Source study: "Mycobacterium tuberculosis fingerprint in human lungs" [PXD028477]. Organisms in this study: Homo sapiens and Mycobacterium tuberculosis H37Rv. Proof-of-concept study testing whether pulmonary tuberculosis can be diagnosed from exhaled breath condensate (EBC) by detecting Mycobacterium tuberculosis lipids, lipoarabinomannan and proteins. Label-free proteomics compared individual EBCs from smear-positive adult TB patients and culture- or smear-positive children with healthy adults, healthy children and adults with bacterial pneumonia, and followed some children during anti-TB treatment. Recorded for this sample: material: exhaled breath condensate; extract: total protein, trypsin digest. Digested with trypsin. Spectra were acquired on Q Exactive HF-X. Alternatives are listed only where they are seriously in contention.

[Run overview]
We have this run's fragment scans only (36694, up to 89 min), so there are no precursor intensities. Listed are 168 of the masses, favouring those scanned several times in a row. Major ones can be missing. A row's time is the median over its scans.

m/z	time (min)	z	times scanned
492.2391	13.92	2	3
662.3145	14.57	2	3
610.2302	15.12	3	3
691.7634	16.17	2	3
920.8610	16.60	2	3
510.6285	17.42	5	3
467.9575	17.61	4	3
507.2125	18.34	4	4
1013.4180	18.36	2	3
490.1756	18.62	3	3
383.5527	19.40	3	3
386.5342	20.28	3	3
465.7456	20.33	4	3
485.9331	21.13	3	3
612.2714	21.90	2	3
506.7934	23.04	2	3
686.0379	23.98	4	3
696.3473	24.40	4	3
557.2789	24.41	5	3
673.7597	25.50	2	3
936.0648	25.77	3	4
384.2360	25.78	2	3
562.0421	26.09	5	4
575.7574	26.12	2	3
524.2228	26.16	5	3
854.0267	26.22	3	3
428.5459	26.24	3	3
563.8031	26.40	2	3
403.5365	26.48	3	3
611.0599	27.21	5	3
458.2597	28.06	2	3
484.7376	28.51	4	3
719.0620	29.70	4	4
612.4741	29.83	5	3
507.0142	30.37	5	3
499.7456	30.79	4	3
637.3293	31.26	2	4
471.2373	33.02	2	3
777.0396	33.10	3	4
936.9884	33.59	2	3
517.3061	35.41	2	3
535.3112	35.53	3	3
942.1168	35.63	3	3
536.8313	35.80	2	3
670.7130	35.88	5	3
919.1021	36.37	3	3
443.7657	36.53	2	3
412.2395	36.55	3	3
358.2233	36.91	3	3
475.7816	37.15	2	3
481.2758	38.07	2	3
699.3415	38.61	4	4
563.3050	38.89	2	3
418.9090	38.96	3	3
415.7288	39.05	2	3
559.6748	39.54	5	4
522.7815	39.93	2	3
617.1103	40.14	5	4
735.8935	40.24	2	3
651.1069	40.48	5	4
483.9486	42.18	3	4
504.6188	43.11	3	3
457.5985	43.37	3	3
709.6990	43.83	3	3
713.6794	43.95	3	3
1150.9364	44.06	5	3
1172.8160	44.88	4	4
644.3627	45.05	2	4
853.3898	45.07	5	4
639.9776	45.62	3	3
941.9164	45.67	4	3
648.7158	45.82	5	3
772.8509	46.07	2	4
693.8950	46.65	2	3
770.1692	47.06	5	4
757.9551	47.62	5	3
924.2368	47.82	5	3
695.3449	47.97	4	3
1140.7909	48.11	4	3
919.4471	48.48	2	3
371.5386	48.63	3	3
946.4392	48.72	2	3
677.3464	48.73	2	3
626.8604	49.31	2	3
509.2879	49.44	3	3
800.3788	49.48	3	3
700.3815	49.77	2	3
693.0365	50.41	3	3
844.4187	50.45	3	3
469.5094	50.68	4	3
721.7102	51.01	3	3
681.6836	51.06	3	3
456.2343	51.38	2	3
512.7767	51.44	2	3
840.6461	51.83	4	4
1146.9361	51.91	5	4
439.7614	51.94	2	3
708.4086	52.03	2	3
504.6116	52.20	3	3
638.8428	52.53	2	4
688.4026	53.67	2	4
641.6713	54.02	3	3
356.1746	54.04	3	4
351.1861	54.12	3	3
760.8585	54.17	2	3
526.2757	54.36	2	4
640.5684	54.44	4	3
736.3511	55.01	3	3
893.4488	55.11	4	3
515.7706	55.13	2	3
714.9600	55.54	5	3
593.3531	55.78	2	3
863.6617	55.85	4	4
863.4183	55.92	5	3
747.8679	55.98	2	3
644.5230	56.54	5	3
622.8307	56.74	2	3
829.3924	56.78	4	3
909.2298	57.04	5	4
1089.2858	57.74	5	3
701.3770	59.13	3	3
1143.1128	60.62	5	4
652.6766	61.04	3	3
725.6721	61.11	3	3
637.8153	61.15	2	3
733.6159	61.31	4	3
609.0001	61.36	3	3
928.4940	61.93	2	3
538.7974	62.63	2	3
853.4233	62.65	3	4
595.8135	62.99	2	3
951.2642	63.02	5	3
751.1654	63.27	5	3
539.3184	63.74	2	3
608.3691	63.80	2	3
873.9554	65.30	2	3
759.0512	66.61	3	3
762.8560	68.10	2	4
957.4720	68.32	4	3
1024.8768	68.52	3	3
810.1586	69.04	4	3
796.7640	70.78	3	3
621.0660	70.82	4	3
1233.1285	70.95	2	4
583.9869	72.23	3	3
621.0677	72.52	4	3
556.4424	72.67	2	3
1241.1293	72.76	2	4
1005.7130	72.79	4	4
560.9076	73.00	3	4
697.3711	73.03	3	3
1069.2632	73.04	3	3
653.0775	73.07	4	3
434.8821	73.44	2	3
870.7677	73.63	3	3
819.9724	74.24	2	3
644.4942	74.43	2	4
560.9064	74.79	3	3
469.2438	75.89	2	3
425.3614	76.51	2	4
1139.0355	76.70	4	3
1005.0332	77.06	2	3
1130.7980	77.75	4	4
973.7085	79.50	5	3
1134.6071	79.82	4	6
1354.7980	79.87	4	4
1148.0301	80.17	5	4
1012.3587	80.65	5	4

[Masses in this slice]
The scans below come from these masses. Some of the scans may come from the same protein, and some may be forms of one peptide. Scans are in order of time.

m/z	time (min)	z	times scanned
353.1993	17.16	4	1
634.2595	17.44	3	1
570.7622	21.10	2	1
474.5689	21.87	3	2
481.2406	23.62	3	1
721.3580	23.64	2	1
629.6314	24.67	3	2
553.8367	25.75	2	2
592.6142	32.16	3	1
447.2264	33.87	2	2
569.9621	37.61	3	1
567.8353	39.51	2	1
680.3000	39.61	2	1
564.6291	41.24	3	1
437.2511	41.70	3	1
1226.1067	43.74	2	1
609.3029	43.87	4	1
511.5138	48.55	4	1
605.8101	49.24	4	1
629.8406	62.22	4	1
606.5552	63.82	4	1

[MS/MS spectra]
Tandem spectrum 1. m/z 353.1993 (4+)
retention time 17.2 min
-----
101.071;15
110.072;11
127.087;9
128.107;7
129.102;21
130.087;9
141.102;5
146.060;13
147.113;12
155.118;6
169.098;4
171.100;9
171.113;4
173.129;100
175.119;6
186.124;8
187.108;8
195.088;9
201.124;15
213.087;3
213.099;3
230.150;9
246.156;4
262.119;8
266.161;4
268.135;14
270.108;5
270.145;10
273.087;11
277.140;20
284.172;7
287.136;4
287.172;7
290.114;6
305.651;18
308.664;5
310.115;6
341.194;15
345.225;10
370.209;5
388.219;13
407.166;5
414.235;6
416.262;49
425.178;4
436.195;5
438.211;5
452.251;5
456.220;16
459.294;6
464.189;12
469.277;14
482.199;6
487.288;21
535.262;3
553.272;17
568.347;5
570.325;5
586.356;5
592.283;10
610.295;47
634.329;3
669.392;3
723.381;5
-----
Peak assignments:
  173.129 a2
  610.295 y6
  487.288 b4
  129.102 y1-H2O
  277.140 y5++
  305.651 y6++
  553.272 y5
  456.220 y4
  201.124 b2
  341.194 y3
  469.277 b4-H2O
  268.135 y5-H2O++
  388.219 int. TK[+57.0215]T
  147.113 y1
  110.072 immonium H
  592.283 y6-H2O
  195.088 int. GH
  171.100 y3++
  130.087 y1-NH3
  284.172 y2
  287.172 int. TK[+57.0215]
  310.115 int. DGH
  459.294 a4
  438.211 y4-H2O
  407.166 int. PDGH
  570.325 b5-H2O
  370.209 y10+++
  723.381 y7
  270.108 int. GPD
  171.113 int. IG
  266.161 y2-H2O
  669.392 b6-H2O
  535.262 y5-H2O
  213.087 int. PD
Best match: TVTK[+57.0215]TVIGPDGHK [0.70]
Source protein: Fibrinogen alpha chain (FGA, P02671), if the peptide is right

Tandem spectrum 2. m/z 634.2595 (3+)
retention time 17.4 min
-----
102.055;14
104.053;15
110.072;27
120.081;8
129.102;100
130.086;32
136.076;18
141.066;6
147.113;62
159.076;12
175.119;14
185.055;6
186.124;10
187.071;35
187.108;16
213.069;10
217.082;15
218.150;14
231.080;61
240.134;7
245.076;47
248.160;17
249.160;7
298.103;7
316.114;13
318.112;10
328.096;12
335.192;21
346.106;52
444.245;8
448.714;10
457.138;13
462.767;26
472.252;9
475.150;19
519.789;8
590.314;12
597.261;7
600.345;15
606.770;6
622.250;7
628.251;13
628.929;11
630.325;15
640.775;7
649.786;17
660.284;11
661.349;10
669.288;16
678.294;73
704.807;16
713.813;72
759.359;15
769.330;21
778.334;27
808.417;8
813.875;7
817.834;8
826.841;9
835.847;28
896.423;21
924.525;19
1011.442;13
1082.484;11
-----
Peak assignments:
  129.102 y1-H2O
  678.294 y13++
  713.813 y14++
  147.113 y1
  231.080 b2
  346.106 b3
  245.076 int. DE
  187.071 int. AD
  130.086 y1-NH3
  835.847 y16++
  110.072 immonium H
  778.334 y15++
  335.192 y3
  769.330 y15-H2O++
  896.423 y8
  475.150 b4
  248.160 y2
  649.786 y12++
  669.288 y13-H2O++
  704.807 y14-H2O++
  630.325 y6
  217.082 int. SE
  759.359 y7
  104.053 immonium M
  102.055 immonium E
  457.138 b4-H2O
  316.114 int. ADE
  628.251 parent-H2O+++
  1011.442 y9
  159.076 int. GT
  328.096 b3-H2O
  1082.484 y10
  213.069 b2-H2O
  318.112 a3
  448.714 y8++
  472.252 y4
  826.841 y16-H2O++
  298.103 int. ADE-H2O
  597.261 y11-H2O++
  640.775 y12-H2O++
  141.066 int. GT-H2O
Best match: [+27.9949]-MADEAGSEADHEGTHSTK [0.75]
Source protein: Fibrinogen alpha chain (FGA, P02671), if the peptide is right

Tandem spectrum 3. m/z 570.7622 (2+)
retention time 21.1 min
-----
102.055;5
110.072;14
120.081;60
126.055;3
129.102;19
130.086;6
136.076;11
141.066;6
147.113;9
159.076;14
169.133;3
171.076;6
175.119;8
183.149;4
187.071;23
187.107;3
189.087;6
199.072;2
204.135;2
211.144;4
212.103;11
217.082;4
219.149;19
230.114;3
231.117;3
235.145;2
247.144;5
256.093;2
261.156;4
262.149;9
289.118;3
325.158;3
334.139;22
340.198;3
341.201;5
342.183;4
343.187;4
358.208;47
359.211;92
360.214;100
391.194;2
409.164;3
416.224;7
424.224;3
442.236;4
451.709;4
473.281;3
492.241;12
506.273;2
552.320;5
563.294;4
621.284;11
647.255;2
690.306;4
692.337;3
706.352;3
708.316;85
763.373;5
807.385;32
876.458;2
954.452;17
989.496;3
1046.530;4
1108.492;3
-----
Peak assignments:
  708.316 y6
  120.081 immonium F
  807.385 y7
  187.071 b2
  334.139 b3
  954.452 y8
  159.076 a2
  492.241 y4
  621.284 y5
  262.149 y2
  175.119 y1
  102.055 immonium E
  690.306 y6-H2O
  391.194 y3
Best match: GEFVSETESR [0.99]
Source protein: Fibrinogen alpha chain (FGA, P02671)

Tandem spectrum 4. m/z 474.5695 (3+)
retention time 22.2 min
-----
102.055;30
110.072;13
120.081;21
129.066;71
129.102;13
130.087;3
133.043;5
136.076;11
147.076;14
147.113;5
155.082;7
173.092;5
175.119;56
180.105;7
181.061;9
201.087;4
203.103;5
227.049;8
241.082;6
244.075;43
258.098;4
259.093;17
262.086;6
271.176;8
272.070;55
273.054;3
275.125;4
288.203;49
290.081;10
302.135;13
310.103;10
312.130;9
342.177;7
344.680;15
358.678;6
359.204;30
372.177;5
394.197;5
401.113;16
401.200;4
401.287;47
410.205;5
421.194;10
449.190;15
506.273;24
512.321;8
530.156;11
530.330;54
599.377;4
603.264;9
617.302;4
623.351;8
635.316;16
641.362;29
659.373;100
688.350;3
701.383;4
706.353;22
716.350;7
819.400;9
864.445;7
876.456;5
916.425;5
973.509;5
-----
Peak assignments:
  175.119 y1
  359.204 y3
  102.055 immonium E
  506.273 y4
  706.353 y6
  120.081 immonium F
  635.316 y5
  449.190 b4
  147.076 a2
  302.135 b6++
  110.072 immonium H
  421.194 a4
  603.264 b6
  312.130 b3
  716.350 b7
  180.105 y3++
  342.177 y3-NH3
  358.678 b7++
  973.509 y9
  916.425 b9
  372.177 int. HHP
  394.197 b8++
  876.456 y8
  617.302 y5-H2O
  688.350 a7
Best match: SSHHPGIAEFPSR [0.99]
Source protein: Fibrinogen alpha chain (FGA, P02671)

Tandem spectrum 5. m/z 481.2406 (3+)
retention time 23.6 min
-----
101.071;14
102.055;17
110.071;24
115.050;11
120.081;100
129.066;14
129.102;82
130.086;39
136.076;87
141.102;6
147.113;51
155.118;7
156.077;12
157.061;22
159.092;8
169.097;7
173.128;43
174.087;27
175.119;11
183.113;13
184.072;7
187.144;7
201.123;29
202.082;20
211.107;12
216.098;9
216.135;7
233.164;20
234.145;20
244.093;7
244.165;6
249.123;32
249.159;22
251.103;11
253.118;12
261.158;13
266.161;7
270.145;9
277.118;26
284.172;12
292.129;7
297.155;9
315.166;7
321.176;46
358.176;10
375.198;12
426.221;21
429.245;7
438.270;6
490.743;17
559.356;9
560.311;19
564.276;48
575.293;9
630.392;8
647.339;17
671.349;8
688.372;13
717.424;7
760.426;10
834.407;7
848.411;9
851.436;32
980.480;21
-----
Peak assignments:
  120.081 immonium F
  136.076 immonium Y
  129.102 y1-H2O
  147.113 y1
  564.276 y8++
  173.128 int. SL-CO
  130.086 y1-NH3
  851.436 y6
  249.123 int. FE-CO
  201.123 int. SL
  174.087 a2
  277.118 int. FE
  980.480 y7
  426.221 y6++
  202.082 b2
  560.311 y4
  102.055 immonium E
  490.743 y7++
  101.071 immonium Q
  261.158 y2
  688.372 y5
  183.113 int. SL-H2O
  375.198 y3
  358.176 y3-NH3
  297.155 b3-H2O
  671.349 y5-NH3
  834.407 y6-NH3
  315.166 b3
  292.129 int. YQ
  184.072 b2-H2O
Best match: NSLFEYQK[+57.0215]NNK [0.90]
Source protein: Fibrinogen alpha chain (FGA, P02671)

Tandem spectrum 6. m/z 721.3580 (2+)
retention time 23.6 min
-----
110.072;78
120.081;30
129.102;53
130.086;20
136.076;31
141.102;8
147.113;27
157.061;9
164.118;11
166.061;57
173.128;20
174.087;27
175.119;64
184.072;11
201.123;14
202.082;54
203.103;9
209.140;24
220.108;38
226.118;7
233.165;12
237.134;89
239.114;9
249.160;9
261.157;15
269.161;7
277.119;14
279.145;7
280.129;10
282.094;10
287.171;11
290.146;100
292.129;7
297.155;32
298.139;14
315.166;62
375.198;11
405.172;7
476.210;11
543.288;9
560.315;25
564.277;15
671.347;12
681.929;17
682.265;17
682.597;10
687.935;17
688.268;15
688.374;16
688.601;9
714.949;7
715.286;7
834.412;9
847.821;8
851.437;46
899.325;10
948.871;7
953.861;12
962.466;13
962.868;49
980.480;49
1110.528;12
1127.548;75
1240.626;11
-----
Same neutral mass as scan 5, at another charge and at about the same time. Recurring here: that scan's y1, y2, y3, y4, y5, y6, y7 and y8++.
Peak assignments:
  1127.548 y8
  315.166 b3
  202.082 b2
  129.102 y1-H2O
  980.480 y7
  851.437 y6
  297.155 b3-H2O
  136.076 immonium Y
  120.081 immonium F
  174.087 a2
  147.113 y1
  560.315 y4
  130.086 y1-NH3
  173.128 int. SL-CO
  688.374 y5
  261.157 y2
  564.277 y8++
  298.139 b3-NH3
  201.123 int. SL
  277.119 int. FE
  962.466 y7-H2O
  1110.528 y8-NH3
  671.347 y5-NH3
  184.072 b2-H2O
  375.198 y3
  1240.626 y9
  287.171 a3
  834.412 y6-NH3
  543.288 y4-NH3
  292.129 int. YQ
Best match: NSLFEYQK[+57.0215]NNK [0.90]
Source protein: Fibrinogen alpha chain (FGA, P02671)

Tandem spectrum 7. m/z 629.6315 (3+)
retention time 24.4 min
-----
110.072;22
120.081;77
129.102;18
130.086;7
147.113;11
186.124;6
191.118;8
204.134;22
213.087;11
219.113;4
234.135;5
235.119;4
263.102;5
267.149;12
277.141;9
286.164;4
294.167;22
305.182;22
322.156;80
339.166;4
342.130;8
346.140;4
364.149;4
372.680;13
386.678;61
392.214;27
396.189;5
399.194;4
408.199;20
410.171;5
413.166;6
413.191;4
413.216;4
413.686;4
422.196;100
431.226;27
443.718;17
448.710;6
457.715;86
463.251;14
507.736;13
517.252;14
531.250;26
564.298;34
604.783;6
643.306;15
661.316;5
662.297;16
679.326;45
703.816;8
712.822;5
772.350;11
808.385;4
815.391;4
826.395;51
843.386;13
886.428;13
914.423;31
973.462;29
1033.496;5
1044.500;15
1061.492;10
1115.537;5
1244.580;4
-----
Peak assignments:
  422.196 b7++
  457.715 b8++
  322.156 b5++
  120.081 immonium F
  386.678 b6++
  826.395 y8
  679.326 y7
  564.298 y6
  914.423 b8
  973.462 y9
  392.214 y4
  431.226 b3
  531.250 b9++
  294.167 b2
  110.072 immonium H
  204.134 y2
  305.182 y3
  129.102 y1-H2O
  662.297 b11++
  643.306 b5
  1044.500 y10
  463.251 y5
  886.428 a8
  843.386 b7
  147.113 y1
  213.087 int. PD
  772.350 b6
  1061.492 b9
  277.141 b2-NH3
  703.816 b12-H2O++
  342.130 int. PDE
  191.118 int. AF-CO
  130.086 y1-NH3
  604.783 b10++
  413.166 int. PDEA
  186.124 y2-H2O
  448.710 b8-H2O++
  1033.496 a9
  1115.537 y11
  263.102 int. FD
  661.316 y7-H2O
  410.171 int. FFD
  712.822 b12++
  413.216 b3-H2O
  413.191 b7-H2O++
  815.391 a7
  808.385 y8-H2O
  219.113 int. AF
  1244.580 y12
  413.686 b7-NH3++
  364.149 int. FDT
  235.119 int. HP
  346.140 int. FDT-H2O
Best match: HRHPDEAAFFDTASTGK [0.99]
Source protein: Fibrinogen alpha chain (FGA, P02671)

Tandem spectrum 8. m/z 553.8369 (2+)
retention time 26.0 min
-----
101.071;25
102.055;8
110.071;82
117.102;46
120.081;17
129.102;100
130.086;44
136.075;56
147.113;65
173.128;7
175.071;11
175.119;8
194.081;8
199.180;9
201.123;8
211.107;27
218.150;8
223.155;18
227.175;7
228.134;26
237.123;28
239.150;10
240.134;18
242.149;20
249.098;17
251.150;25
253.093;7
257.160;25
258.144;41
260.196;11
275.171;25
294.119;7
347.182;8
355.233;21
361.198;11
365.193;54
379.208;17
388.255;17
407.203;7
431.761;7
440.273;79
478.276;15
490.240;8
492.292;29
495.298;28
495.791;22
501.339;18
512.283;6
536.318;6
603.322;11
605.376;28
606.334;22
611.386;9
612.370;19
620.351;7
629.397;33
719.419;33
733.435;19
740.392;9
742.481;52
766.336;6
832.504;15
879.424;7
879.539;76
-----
Peak assignments:
  129.102 y1-H2O
  110.071 immonium H
  440.273 y7++
  879.539 y7
  147.113 y1
  365.193 b3
  742.481 y6
  130.086 y1-NH3
  258.144 y2-NH3
  629.397 y5
  719.419 b6
  492.292 int. HIQL
  211.107 b2-NH3
  228.134 b2
  251.150 int. HI
  275.171 y2
  101.071 immonium Q
  257.160 y2-H2O
  495.791 y8-NH3++
  606.334 b5
  355.233 int. IQL
  242.149 int. IQ
  612.370 y5-NH3
  501.339 y4
  223.155 int. HI-CO
  379.208 int. QHI
  388.255 y3
  832.504 b7
  478.276 b4
  199.180 int. LL-CO
  347.182 b3-H2O
  227.175 int. LL
  431.761 y7-NH3++
Best match: VQHIQLLQK [0.99]
Source protein: Fibrinogen alpha chain (FGA, P02671)

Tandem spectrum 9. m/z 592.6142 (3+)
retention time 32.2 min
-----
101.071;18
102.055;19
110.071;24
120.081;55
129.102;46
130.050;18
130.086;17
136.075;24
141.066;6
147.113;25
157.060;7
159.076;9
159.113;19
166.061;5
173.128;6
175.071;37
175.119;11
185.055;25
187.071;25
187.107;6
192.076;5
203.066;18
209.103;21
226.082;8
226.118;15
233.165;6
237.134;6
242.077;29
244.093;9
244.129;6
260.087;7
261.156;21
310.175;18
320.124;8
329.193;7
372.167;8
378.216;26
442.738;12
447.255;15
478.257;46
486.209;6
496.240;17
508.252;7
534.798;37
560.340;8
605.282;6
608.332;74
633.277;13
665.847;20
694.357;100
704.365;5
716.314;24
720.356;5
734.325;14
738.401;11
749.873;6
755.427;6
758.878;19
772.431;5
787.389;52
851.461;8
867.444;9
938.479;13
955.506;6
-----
Peak assignments:
  694.357 y14++
  608.332 y12++
  120.081 immonium F
  787.389 y16++
  478.257 y10++
  534.798 y11++
  175.071 a2
  242.077 b3-H2O
  378.216 y8++
  187.071 int. GE
  185.055 b2-H2O
  665.847 y13++
  102.055 immonium E
  758.878 y15++
  203.066 b2
  938.479 y10-NH3
  442.738 y9++
  738.401 y8-NH3
  175.119 y1
  867.444 y9-NH3
  244.093 int. GEG
  159.076 int. GE-CO
  320.124 int. GDF
  226.082 int. GEG-H2O
  329.193 y3
  260.087 b3
  755.427 y8
  955.506 y10
  749.873 y15-H2O++
Best match: DSGEGDFLAEGGGVRGPR [0.99]
Source protein: Fibrinogen alpha chain (FGA, P02671)

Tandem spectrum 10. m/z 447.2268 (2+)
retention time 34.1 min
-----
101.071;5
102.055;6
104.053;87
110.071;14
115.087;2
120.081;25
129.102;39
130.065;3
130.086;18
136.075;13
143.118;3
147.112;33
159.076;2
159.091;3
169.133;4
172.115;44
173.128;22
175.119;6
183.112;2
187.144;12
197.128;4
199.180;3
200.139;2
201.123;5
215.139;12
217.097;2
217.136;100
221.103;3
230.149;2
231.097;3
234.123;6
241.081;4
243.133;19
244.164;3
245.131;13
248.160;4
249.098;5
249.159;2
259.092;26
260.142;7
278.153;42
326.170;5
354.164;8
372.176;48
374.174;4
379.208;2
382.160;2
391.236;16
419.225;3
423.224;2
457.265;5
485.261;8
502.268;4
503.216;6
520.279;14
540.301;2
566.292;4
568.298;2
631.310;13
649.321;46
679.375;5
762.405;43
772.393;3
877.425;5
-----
Peak assignments:
  217.136 a2
  104.053 immonium M
  372.176 int. LEE
  649.321 y5
  762.405 y6
  278.153 y2
  129.102 y1-H2O
  147.112 y1
  259.092 int. EE
  243.133 int. LE
  130.086 y1-NH3
  391.236 y3
  520.279 y4
  245.131 b2
  631.310 y5-H2O
  215.139 int. LE-CO
  354.164 int. LEE-H2O
  485.261 int. LEEI
  260.142 y2-H2O
  102.055 immonium E
  503.216 b4
  374.174 b3
  502.268 y4-H2O
  241.081 int. EE-H2O
  231.097 int. EE-CO
Best match: MLEEIMK [0.99]
Source protein: Fibrinogen gamma chain (FGG, P02679)

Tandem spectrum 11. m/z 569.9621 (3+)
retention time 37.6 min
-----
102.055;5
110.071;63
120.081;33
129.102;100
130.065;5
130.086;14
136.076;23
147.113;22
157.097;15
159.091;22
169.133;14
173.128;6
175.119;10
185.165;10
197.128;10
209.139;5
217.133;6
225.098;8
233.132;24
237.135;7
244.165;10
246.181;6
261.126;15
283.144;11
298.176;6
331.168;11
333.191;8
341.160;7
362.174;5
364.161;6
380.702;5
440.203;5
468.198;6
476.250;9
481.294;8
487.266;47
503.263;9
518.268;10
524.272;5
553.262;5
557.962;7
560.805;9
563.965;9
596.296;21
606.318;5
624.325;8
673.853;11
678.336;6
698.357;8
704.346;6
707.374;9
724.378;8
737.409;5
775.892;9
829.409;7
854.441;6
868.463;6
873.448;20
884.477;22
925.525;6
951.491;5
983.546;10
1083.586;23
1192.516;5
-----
Peak assignments:
  129.102 y1-H2O
  110.071 immonium H
  487.266 y4
  120.081 immonium F
  233.132 a2
  884.477 y7
  147.113 y1
  159.091 immonium W
  261.126 b2
  130.086 y1-NH3
  673.853 y11++
  983.546 y8
  197.128 b2-CH4SO
  560.805 y9++
  333.191 y2
  624.325 y5
  724.378 y12++
  341.160 int. PGW
  237.135 int. HV
  854.441 parent++
  298.176 b3-CH4SO
  364.161 int. PEH
  737.409 y6
  524.272 b5-CH4SO
  102.055 immonium E
  209.139 int. HV-CO
  362.174 b3
Best match: M[+15.9949]LTPEHVFIHPGWK [0.99]
Source protein: Complement C1s subcomponent (C1S, P09871)

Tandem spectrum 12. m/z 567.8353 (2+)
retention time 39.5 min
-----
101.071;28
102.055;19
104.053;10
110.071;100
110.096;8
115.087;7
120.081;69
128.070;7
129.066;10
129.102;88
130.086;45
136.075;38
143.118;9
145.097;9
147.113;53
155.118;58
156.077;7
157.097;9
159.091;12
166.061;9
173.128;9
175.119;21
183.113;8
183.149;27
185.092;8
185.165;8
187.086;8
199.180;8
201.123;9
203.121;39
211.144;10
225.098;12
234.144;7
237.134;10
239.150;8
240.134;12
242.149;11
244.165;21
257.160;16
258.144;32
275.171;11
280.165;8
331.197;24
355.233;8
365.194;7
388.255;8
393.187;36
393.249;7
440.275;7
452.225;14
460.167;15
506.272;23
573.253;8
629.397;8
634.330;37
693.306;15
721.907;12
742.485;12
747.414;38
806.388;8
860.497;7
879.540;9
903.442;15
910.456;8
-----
Against scan 8, this peptide measures about 28.00 Da heavier. Recurring here: that scan's y1, y2, y3, y5, y6, y7 and y7++. Moved by the same mass: scan 8's b3 to 393.187, b4 to 506.272, b5 to 634.330, b6 to 747.414, b7 to 860.497.
Peak assignments:
  110.071 immonium H
  129.102 y1-H2O
  147.113 y1
  130.086 y1-NH3
  747.414 b6
  634.330 b5
  393.187 b3
  258.144 y2-NH3
  101.071 immonium Q
  506.272 b4
  257.160 y2-H2O
  742.485 y6
  275.171 y2
  879.540 y7
  388.255 y3
  355.233 int. IQL
  629.397 y5
  440.275 y7++
  860.497 b7
  128.070 b1
  365.194 a3
Best match: [+27.9949]-VQHIQLLQK [0.90]
Source protein: Fibrinogen alpha chain (FGA, P02671)

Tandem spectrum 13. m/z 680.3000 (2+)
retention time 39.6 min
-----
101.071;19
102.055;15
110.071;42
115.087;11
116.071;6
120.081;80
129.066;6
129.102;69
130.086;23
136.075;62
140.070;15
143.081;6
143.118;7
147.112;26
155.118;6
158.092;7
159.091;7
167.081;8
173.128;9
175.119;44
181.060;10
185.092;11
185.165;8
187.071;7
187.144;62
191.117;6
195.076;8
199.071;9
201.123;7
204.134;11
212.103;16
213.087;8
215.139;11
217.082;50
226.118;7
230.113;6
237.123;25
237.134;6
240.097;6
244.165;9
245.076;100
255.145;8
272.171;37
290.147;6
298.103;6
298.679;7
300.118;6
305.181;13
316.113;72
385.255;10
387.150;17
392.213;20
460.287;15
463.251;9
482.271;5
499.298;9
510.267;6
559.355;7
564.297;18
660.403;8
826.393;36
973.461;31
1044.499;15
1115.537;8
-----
Relative to scan 7, this peptide measures about 527.29 Da lighter. The peaks in common include scan 7's y3, y4, y5, y6, y8, y9, y10 and y11.
Peak assignments:
  245.076 b2
  120.081 immonium F
  316.113 b3
  129.102 y1-H2O
  217.082 a2
  826.393 y8
  973.461 y9
  147.112 y1
  130.086 y1-NH3
  392.213 y4
  564.297 y6
  387.150 b4
  102.055 immonium E
  1044.499 y10
  305.181 y3
  115.087 int. AA-CO
  204.134 y2
  463.251 y5
  1115.537 y11
  298.103 b3-H2O
  290.147 int. AAF
  143.081 int. AA
Best match: DEAAFFDTASTGK [0.90]
Source protein: Fibrinogen alpha chain (FGA, P02671)

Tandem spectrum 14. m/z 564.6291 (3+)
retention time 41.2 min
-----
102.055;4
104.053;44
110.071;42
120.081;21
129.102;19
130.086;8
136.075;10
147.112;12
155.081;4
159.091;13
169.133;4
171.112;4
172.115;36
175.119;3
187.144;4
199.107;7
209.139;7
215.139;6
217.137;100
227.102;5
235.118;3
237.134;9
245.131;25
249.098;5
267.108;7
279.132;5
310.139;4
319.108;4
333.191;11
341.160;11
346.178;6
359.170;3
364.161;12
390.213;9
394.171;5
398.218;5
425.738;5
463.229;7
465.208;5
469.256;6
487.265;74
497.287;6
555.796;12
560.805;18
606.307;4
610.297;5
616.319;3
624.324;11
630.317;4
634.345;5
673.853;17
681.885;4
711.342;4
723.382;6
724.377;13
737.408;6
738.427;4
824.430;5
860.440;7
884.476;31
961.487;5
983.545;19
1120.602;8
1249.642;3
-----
Compared with scan 11, this peptide measures about 16.00 Da lighter. Recurring here: that scan's y4, y5, y6, y7, y8, y9++, y11++ and y12++. Shifted by that mass: scan 11's b2 to 245.131, b3 to 346.178.
Peak assignments:
  217.137 a2
  487.265 y4
  104.053 immonium M
  110.071 immonium H
  884.476 y7
  245.131 b2
  120.081 immonium F
  129.102 y1-H2O
  983.545 y8
  560.805 y9++
  673.853 y11++
  724.377 y12++
  159.091 immonium W
  147.112 y1
  364.161 int. PEH
  624.324 y5
  341.160 int. PGW
  333.191 y2
  390.213 y3
  237.134 int. HV
  1120.602 y9
  130.086 y1-NH3
  267.108 int. EH
  199.107 int. TP
  209.139 int. HV-CO
  463.229 int. PEHV
  346.178 b3
  469.256 y4-H2O
  737.408 y6
  723.382 int. PEHVFI
  215.139 int. LT
  497.287 int. HVFI
  610.297 int. PEHVF
  465.208 int. TPEH
  227.102 int. PE
  398.218 int. FIH
  249.098 int. EH-H2O
  187.144 int. LT-CO
  171.112 int. TP-CO
  102.055 immonium E
  155.081 int. PG
  616.319 y10-H2O++
  235.118 int. HP
  1249.642 y10
Best match: MLTPEHVFIHPGWK [0.99]
Source protein: Complement C1s subcomponent (C1S, P09871)

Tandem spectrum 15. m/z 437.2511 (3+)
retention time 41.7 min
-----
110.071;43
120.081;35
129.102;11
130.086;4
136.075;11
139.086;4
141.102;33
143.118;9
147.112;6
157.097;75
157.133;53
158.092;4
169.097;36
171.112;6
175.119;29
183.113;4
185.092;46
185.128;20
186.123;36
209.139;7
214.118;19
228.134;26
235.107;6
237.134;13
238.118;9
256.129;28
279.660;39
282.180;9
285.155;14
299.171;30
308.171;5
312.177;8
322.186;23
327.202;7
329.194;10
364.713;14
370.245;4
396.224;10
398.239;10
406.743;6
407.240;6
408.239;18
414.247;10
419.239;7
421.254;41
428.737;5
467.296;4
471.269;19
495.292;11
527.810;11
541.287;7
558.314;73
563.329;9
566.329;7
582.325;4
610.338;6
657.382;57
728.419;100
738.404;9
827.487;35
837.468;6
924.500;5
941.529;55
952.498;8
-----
Peak assignments:
  728.419 y6
  157.097 a2
  558.314 y4
  657.382 y5
  941.529 y8
  157.133 int. AI-CO
  185.092 b2
  110.071 immonium H
  421.254 y3
  279.660 y4++
  169.097 int. PA
  186.123 int. NV-CO
  120.081 immonium F
  827.487 y7
  141.102 int. PA-CO
  299.171 int. AIN
  175.119 y1
  256.129 b3
  228.134 a3
  322.186 y2
  185.128 int. AI
  214.118 int. NV
  471.269 y8++
  408.239 y11+++
  285.155 int. NVA
  364.713 y6++
  237.134 int. VH
  495.292 int. PAINV
  527.810 y9++
  414.247 y7++
  396.224 int. PAIN
  329.194 y5++
  398.239 int. AINV
  238.118 b3-H2O
  143.118 int. VA-CO
  282.180 int. PAI
  563.329 y10++
  566.329 int. PAINVA
  209.139 int. VH-CO
  541.287 y4-NH3
  327.202 int. INV
  407.240 int. VAVH
  171.112 int. VA
  924.500 y8-NH3
  308.171 int. AVH
  582.325 b6
  158.092 y1-NH3
Best match: SPAINVAVHVFR [0.99]
Source protein: Transthyretin (TTR, P02766)

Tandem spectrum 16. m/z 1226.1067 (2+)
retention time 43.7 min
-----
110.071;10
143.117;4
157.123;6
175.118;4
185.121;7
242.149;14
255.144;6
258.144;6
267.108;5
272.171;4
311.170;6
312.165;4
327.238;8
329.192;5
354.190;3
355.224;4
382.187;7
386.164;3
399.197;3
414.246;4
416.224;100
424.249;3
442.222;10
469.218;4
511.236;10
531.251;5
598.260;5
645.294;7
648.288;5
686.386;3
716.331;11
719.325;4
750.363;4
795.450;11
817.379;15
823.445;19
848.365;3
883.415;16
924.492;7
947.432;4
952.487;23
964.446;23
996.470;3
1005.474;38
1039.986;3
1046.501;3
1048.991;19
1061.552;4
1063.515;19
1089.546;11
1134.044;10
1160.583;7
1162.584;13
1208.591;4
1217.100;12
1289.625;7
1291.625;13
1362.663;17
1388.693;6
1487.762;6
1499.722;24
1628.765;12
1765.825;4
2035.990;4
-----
Peak assignments:
  416.224 y4
  1005.474 y18++
  1499.722 y14
  964.446 y9
  952.487 b9
  1048.991 y19++
  1063.515 y10
  823.445 b8
  1362.663 y13
  883.415 y16++
  817.379 y8
  242.149 b3
  1291.625 y12
  1162.584 y11
  1217.100 parent-H2O++
  1628.765 y15
  1089.546 b10
  795.450 a8
  716.331 y7
  110.071 immonium H
  1134.044 y21++
  645.294 y6
  1160.583 b11
  1289.625 b12
  382.187 int. PFH
  924.492 a9
  255.144 y2-NH3
  1388.693 b13
  258.144 int. GIS
  1487.762 b14
  531.251 y5
  267.108 int. HE
  648.288 int. PFHEH
  329.192 y3
  272.171 y2
  719.325 int. PFHEHA
  1061.552 a10
  175.118 y1
  312.165 y3-NH3
  1765.825 y16
  469.218 int. SPFH
  2035.990 b19
  750.363 y14++
  686.386 b7
  996.470 y18-H2O++
  1039.986 y19-H2O++
  399.197 y4-NH3
Best match: ALGISPFHEHAEVVFTANDSGPR [0.99]
Source protein: Transthyretin (TTR, P02766)

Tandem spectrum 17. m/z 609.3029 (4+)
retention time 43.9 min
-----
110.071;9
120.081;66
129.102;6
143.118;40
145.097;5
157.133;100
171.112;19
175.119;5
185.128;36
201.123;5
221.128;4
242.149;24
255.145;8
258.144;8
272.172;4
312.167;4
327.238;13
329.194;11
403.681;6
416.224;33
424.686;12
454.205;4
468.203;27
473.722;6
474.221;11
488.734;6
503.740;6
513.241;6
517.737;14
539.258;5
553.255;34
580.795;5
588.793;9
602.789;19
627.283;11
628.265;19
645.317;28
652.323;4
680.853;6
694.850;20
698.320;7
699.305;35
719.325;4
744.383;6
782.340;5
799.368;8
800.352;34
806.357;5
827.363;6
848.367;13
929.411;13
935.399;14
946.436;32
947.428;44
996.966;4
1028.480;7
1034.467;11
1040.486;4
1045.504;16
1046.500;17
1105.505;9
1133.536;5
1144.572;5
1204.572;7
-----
Against scan 16, the neutral mass is about 17.02 Da lighter. The peaks in common include that scan's b3, y1, y2, y3 and y4. Shifted by that mass: that scan's y6 to 628.265, y7 to 699.305, y8 to 800.352, y9 to 947.428, y10 to 1046.500.
Peak assignments:
  157.133 a2
  120.081 immonium F
  947.428 y9
  143.118 int. LG-CO
  185.128 b2
  699.305 y7
  800.352 y8
  416.224 y4
  645.317 b12++
  242.149 b3
  694.850 b13++
  628.265 y6
  171.112 int. LG
  1046.500 y10
  929.411 y9-H2O
  329.194 y3
  474.221 y9++
  110.071 immonium H
  258.144 int. GIS
  255.145 y2-NH3
  1028.480 y10-H2O
  744.383 b14++
  513.241 y5-H2O
  175.119 y1
  201.123 int. IS
  782.340 y8-H2O
  580.795 b11++
  719.325 int. PFHEHA
  1040.486 y19++
  312.167 y3-NH3
  272.172 y2
  996.966 y18++
Best match: ALGISPFHEHAEVVFTAN[-17.0265]DSGPR [0.75]
Source protein: Transthyretin (TTR, P02766), if the peptide is right

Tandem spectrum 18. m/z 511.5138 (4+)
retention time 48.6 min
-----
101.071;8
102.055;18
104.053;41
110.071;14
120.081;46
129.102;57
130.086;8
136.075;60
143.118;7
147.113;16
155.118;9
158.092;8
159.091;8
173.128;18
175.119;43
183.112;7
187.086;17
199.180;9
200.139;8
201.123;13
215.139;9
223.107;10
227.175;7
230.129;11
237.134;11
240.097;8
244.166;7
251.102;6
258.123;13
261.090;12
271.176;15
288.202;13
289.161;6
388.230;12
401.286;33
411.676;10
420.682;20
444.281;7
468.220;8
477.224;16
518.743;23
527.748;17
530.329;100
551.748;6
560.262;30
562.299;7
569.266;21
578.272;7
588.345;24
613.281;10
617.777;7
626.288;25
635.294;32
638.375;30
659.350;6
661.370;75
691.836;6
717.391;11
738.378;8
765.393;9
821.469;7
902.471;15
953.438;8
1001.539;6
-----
Peak assignments:
  530.329 y4
  661.370 y5
  175.119 y1
  104.053 immonium M
  401.286 y3
  635.294 b11++
  626.288 b11-H2O++
  518.743 b9-H2O++
  569.266 b10-H2O++
  420.682 b7++
  102.055 immonium E
  173.128 int. SL-CO
  527.748 b9++
  477.224 b8++
  271.176 y2-NH3
  110.071 immonium H
  288.202 y2
  201.123 int. SL
  261.090 int. ME
  411.676 b7-H2O++
  215.139 int. LT
  199.180 int. IL-CO
  468.220 b8-H2O++
  953.438 b8
  158.092 y1-NH3
  227.175 int. IL
  183.112 int. SL-H2O
  578.272 b10++
  691.836 b12++
Best match: NNK[+57.0215]DSHSLTTNIMEILR [0.40]; NNKDSH[+57.0215]SLTTNIMEILR [0.25]
The peaks do not settle the modification site.
Source protein: Fibrinogen alpha chain (FGA, P02671), if the peptide is right

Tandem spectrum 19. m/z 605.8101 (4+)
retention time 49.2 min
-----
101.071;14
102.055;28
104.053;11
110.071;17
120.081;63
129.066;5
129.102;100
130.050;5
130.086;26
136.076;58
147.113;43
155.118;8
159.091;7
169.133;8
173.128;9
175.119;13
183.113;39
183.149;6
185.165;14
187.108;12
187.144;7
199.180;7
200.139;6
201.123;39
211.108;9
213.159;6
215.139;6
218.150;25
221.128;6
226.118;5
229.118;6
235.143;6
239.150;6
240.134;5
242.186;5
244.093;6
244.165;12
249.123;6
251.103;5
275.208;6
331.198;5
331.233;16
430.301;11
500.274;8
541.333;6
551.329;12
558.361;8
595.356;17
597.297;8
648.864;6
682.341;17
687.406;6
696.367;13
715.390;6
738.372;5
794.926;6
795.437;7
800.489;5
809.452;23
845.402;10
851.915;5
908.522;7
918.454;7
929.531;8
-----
Peak assignments:
  129.102 y1-H2O
  136.076 immonium Y
  147.113 y1
  201.123 a2
  102.055 a1
  130.086 y1-NH3
  218.150 y2
  682.341 b6-H2O
  331.233 y3
  101.071 immonium Q
  430.301 y4
  845.402 b7-H2O
  211.108 b2-H2O
  558.361 y5
  500.274 int. KQ[+0.9840]LE
  929.531 y8
  918.454 y15++
  541.333 y5-NH3
  229.118 b2
  687.406 y6
  200.139 y2-H2O
  648.864 y11-NH3++
  800.489 y7
Best match: EVDLKDYEDQQKQ[+0.9840]LEQVIAK [0.85]; EVDLKDYEDQQ[+0.9840]KQLEQVIAK [0.05]; EVDLKDYEDQ[+0.9840]QKQLEQVIAK [0.05]
The peaks do not settle the modification site.
Source protein: Fibrinogen alpha chain (FGA, P02671)

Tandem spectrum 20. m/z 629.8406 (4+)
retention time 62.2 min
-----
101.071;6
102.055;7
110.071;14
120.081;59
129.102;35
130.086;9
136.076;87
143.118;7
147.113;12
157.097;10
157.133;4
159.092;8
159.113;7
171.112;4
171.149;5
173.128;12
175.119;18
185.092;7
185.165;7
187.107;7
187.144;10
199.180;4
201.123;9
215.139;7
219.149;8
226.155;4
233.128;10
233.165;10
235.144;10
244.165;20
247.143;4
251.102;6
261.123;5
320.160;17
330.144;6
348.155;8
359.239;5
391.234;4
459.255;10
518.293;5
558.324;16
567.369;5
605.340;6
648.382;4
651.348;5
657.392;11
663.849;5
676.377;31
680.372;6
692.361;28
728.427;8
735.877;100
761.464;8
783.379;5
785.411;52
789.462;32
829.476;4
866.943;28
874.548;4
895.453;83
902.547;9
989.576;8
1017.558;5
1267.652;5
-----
Peak assignments:
  136.076 immonium Y
  129.102 y1-H2O
  789.462 b7
  676.377 b6
  244.165 y2
  558.324 y5
  147.113 y1
  657.392 y6
  459.255 y4
  130.086 y1-NH3
  902.547 b8
  348.155 int. SPY
  989.576 b9
  728.427 y7
  761.464 a7
  605.340 b5
  330.144 int. SPY-H2O
  1017.558 y10
  1267.652 y12
  226.155 y2-H2O
  829.476 y8
  874.548 a8
  648.382 a6
Best match: RYTIAALLSPYSYSTTAVVTNPK [0.99]
Source protein: Transthyretin (TTR, P02766)

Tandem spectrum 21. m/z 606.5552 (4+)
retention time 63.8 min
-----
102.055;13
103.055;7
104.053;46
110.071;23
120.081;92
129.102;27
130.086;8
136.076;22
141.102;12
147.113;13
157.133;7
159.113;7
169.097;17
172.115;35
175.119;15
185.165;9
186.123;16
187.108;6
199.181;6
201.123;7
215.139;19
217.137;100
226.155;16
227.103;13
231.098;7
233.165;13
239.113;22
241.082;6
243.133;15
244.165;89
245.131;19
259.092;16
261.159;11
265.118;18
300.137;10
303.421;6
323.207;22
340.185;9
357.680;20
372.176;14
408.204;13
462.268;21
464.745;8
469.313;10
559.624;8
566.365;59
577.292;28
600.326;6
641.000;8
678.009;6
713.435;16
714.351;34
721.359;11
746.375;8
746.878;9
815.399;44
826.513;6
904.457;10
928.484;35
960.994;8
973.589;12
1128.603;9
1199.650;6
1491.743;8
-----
Peak assignments:
  217.137 a2
  104.053 immonium M
  815.399 y7
  928.484 y8
  714.351 y6
  577.292 y5
  110.071 immonium H
  136.076 immonium Y
  239.113 int. TH
  462.268 y4
  357.680 y6++
  215.139 int. LT
  245.131 b2
  259.092 int. EE
  175.119 y1
  243.133 int. LE
  372.176 int. LEE
  408.204 y7++
  102.055 immonium E
  904.457 y15++
  746.878 y13++ 13C
  1128.603 y10
  464.745 y8++
  559.624 y14+++
  746.375 y13++
  960.994 y16++
  1491.743 y13
  641.000 y16+++
  201.123 int. SI
  231.098 int. EE-CO
  1199.650 y11
  241.082 int. EE-H2O
  600.326 y11++
Best match: MLEEIMK[+57.0215]YEASILTHDSSIR [0.85]
Source protein: Fibrinogen gamma chain (FGG, P02679)

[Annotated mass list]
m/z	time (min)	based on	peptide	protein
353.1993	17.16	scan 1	TVTK[+57.0215]TVIGPDGHK (uncertain)	FGA, if the peptide is right
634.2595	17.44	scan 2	[+27.9949]-MADEAGSEADHEGTHSTK (uncertain)	FGA, if the peptide is right
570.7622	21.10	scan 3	GEFVSETESR	FGA
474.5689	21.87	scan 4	SSHHPGIAEFPSR	FGA
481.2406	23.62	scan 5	NSLFEYQK[+57.0215]NNK	FGA
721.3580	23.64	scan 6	NSLFEYQK[+57.0215]NNK	FGA
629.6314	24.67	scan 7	HRHPDEAAFFDTASTGK	FGA
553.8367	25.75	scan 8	VQHIQLLQK	FGA
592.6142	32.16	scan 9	DSGEGDFLAEGGGVRGPR	FGA
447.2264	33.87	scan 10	MLEEIMK	FGG
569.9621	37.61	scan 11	M[+15.9949]LTPEHVFIHPGWK	C1S
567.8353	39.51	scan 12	[+27.9949]-VQHIQLLQK	FGA
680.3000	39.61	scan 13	DEAAFFDTASTGK	FGA
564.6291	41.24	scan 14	MLTPEHVFIHPGWK	C1S
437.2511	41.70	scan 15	SPAINVAVHVFR	TTR
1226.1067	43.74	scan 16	ALGISPFHEHAEVVFTANDSGPR	TTR
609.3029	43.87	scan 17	ALGISPFHEHAEVVFTAN[-17.0265]DSGPR (uncertain)	TTR, if the peptide is right
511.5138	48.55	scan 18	NNK[+57.0215]DSHSLTTNIMEILR (only a guess)	FGA, if the peptide is right
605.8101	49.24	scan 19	EVDLKDYEDQQKQ[+0.9840]LEQVIAK (site uncertain)	FGA
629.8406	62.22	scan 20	RYTIAALLSPYSYSTTAVVTNPK	TTR
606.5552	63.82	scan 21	MLEEIMK[+57.0215]YEASILTHDSSIR	FGG

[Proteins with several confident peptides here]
- Scans 3, 4, 5, 6, 7, 8, 9, 12, 13 and 19: 8 peptides of Fibrinogen alpha chain (FGA, P02671). These scans cover residues 21-38, 90-100, 149-157, 191-210, 511-527, 538-547 and 561-573 of its 866 residues. Scans 1, 2 and 18 may belong here too.
- Scans 10 and 21: 2 peptides of Fibrinogen gamma chain (FGG, P02679). These scans cover residues 115-134 of its 453 residues.
- Scans 15, 16 and 20: 3 peptides of Transthyretin (TTR, P02766). These scans cover residues 43-54 and 101-146 of its 147 residues. Scan 17 may belong here too.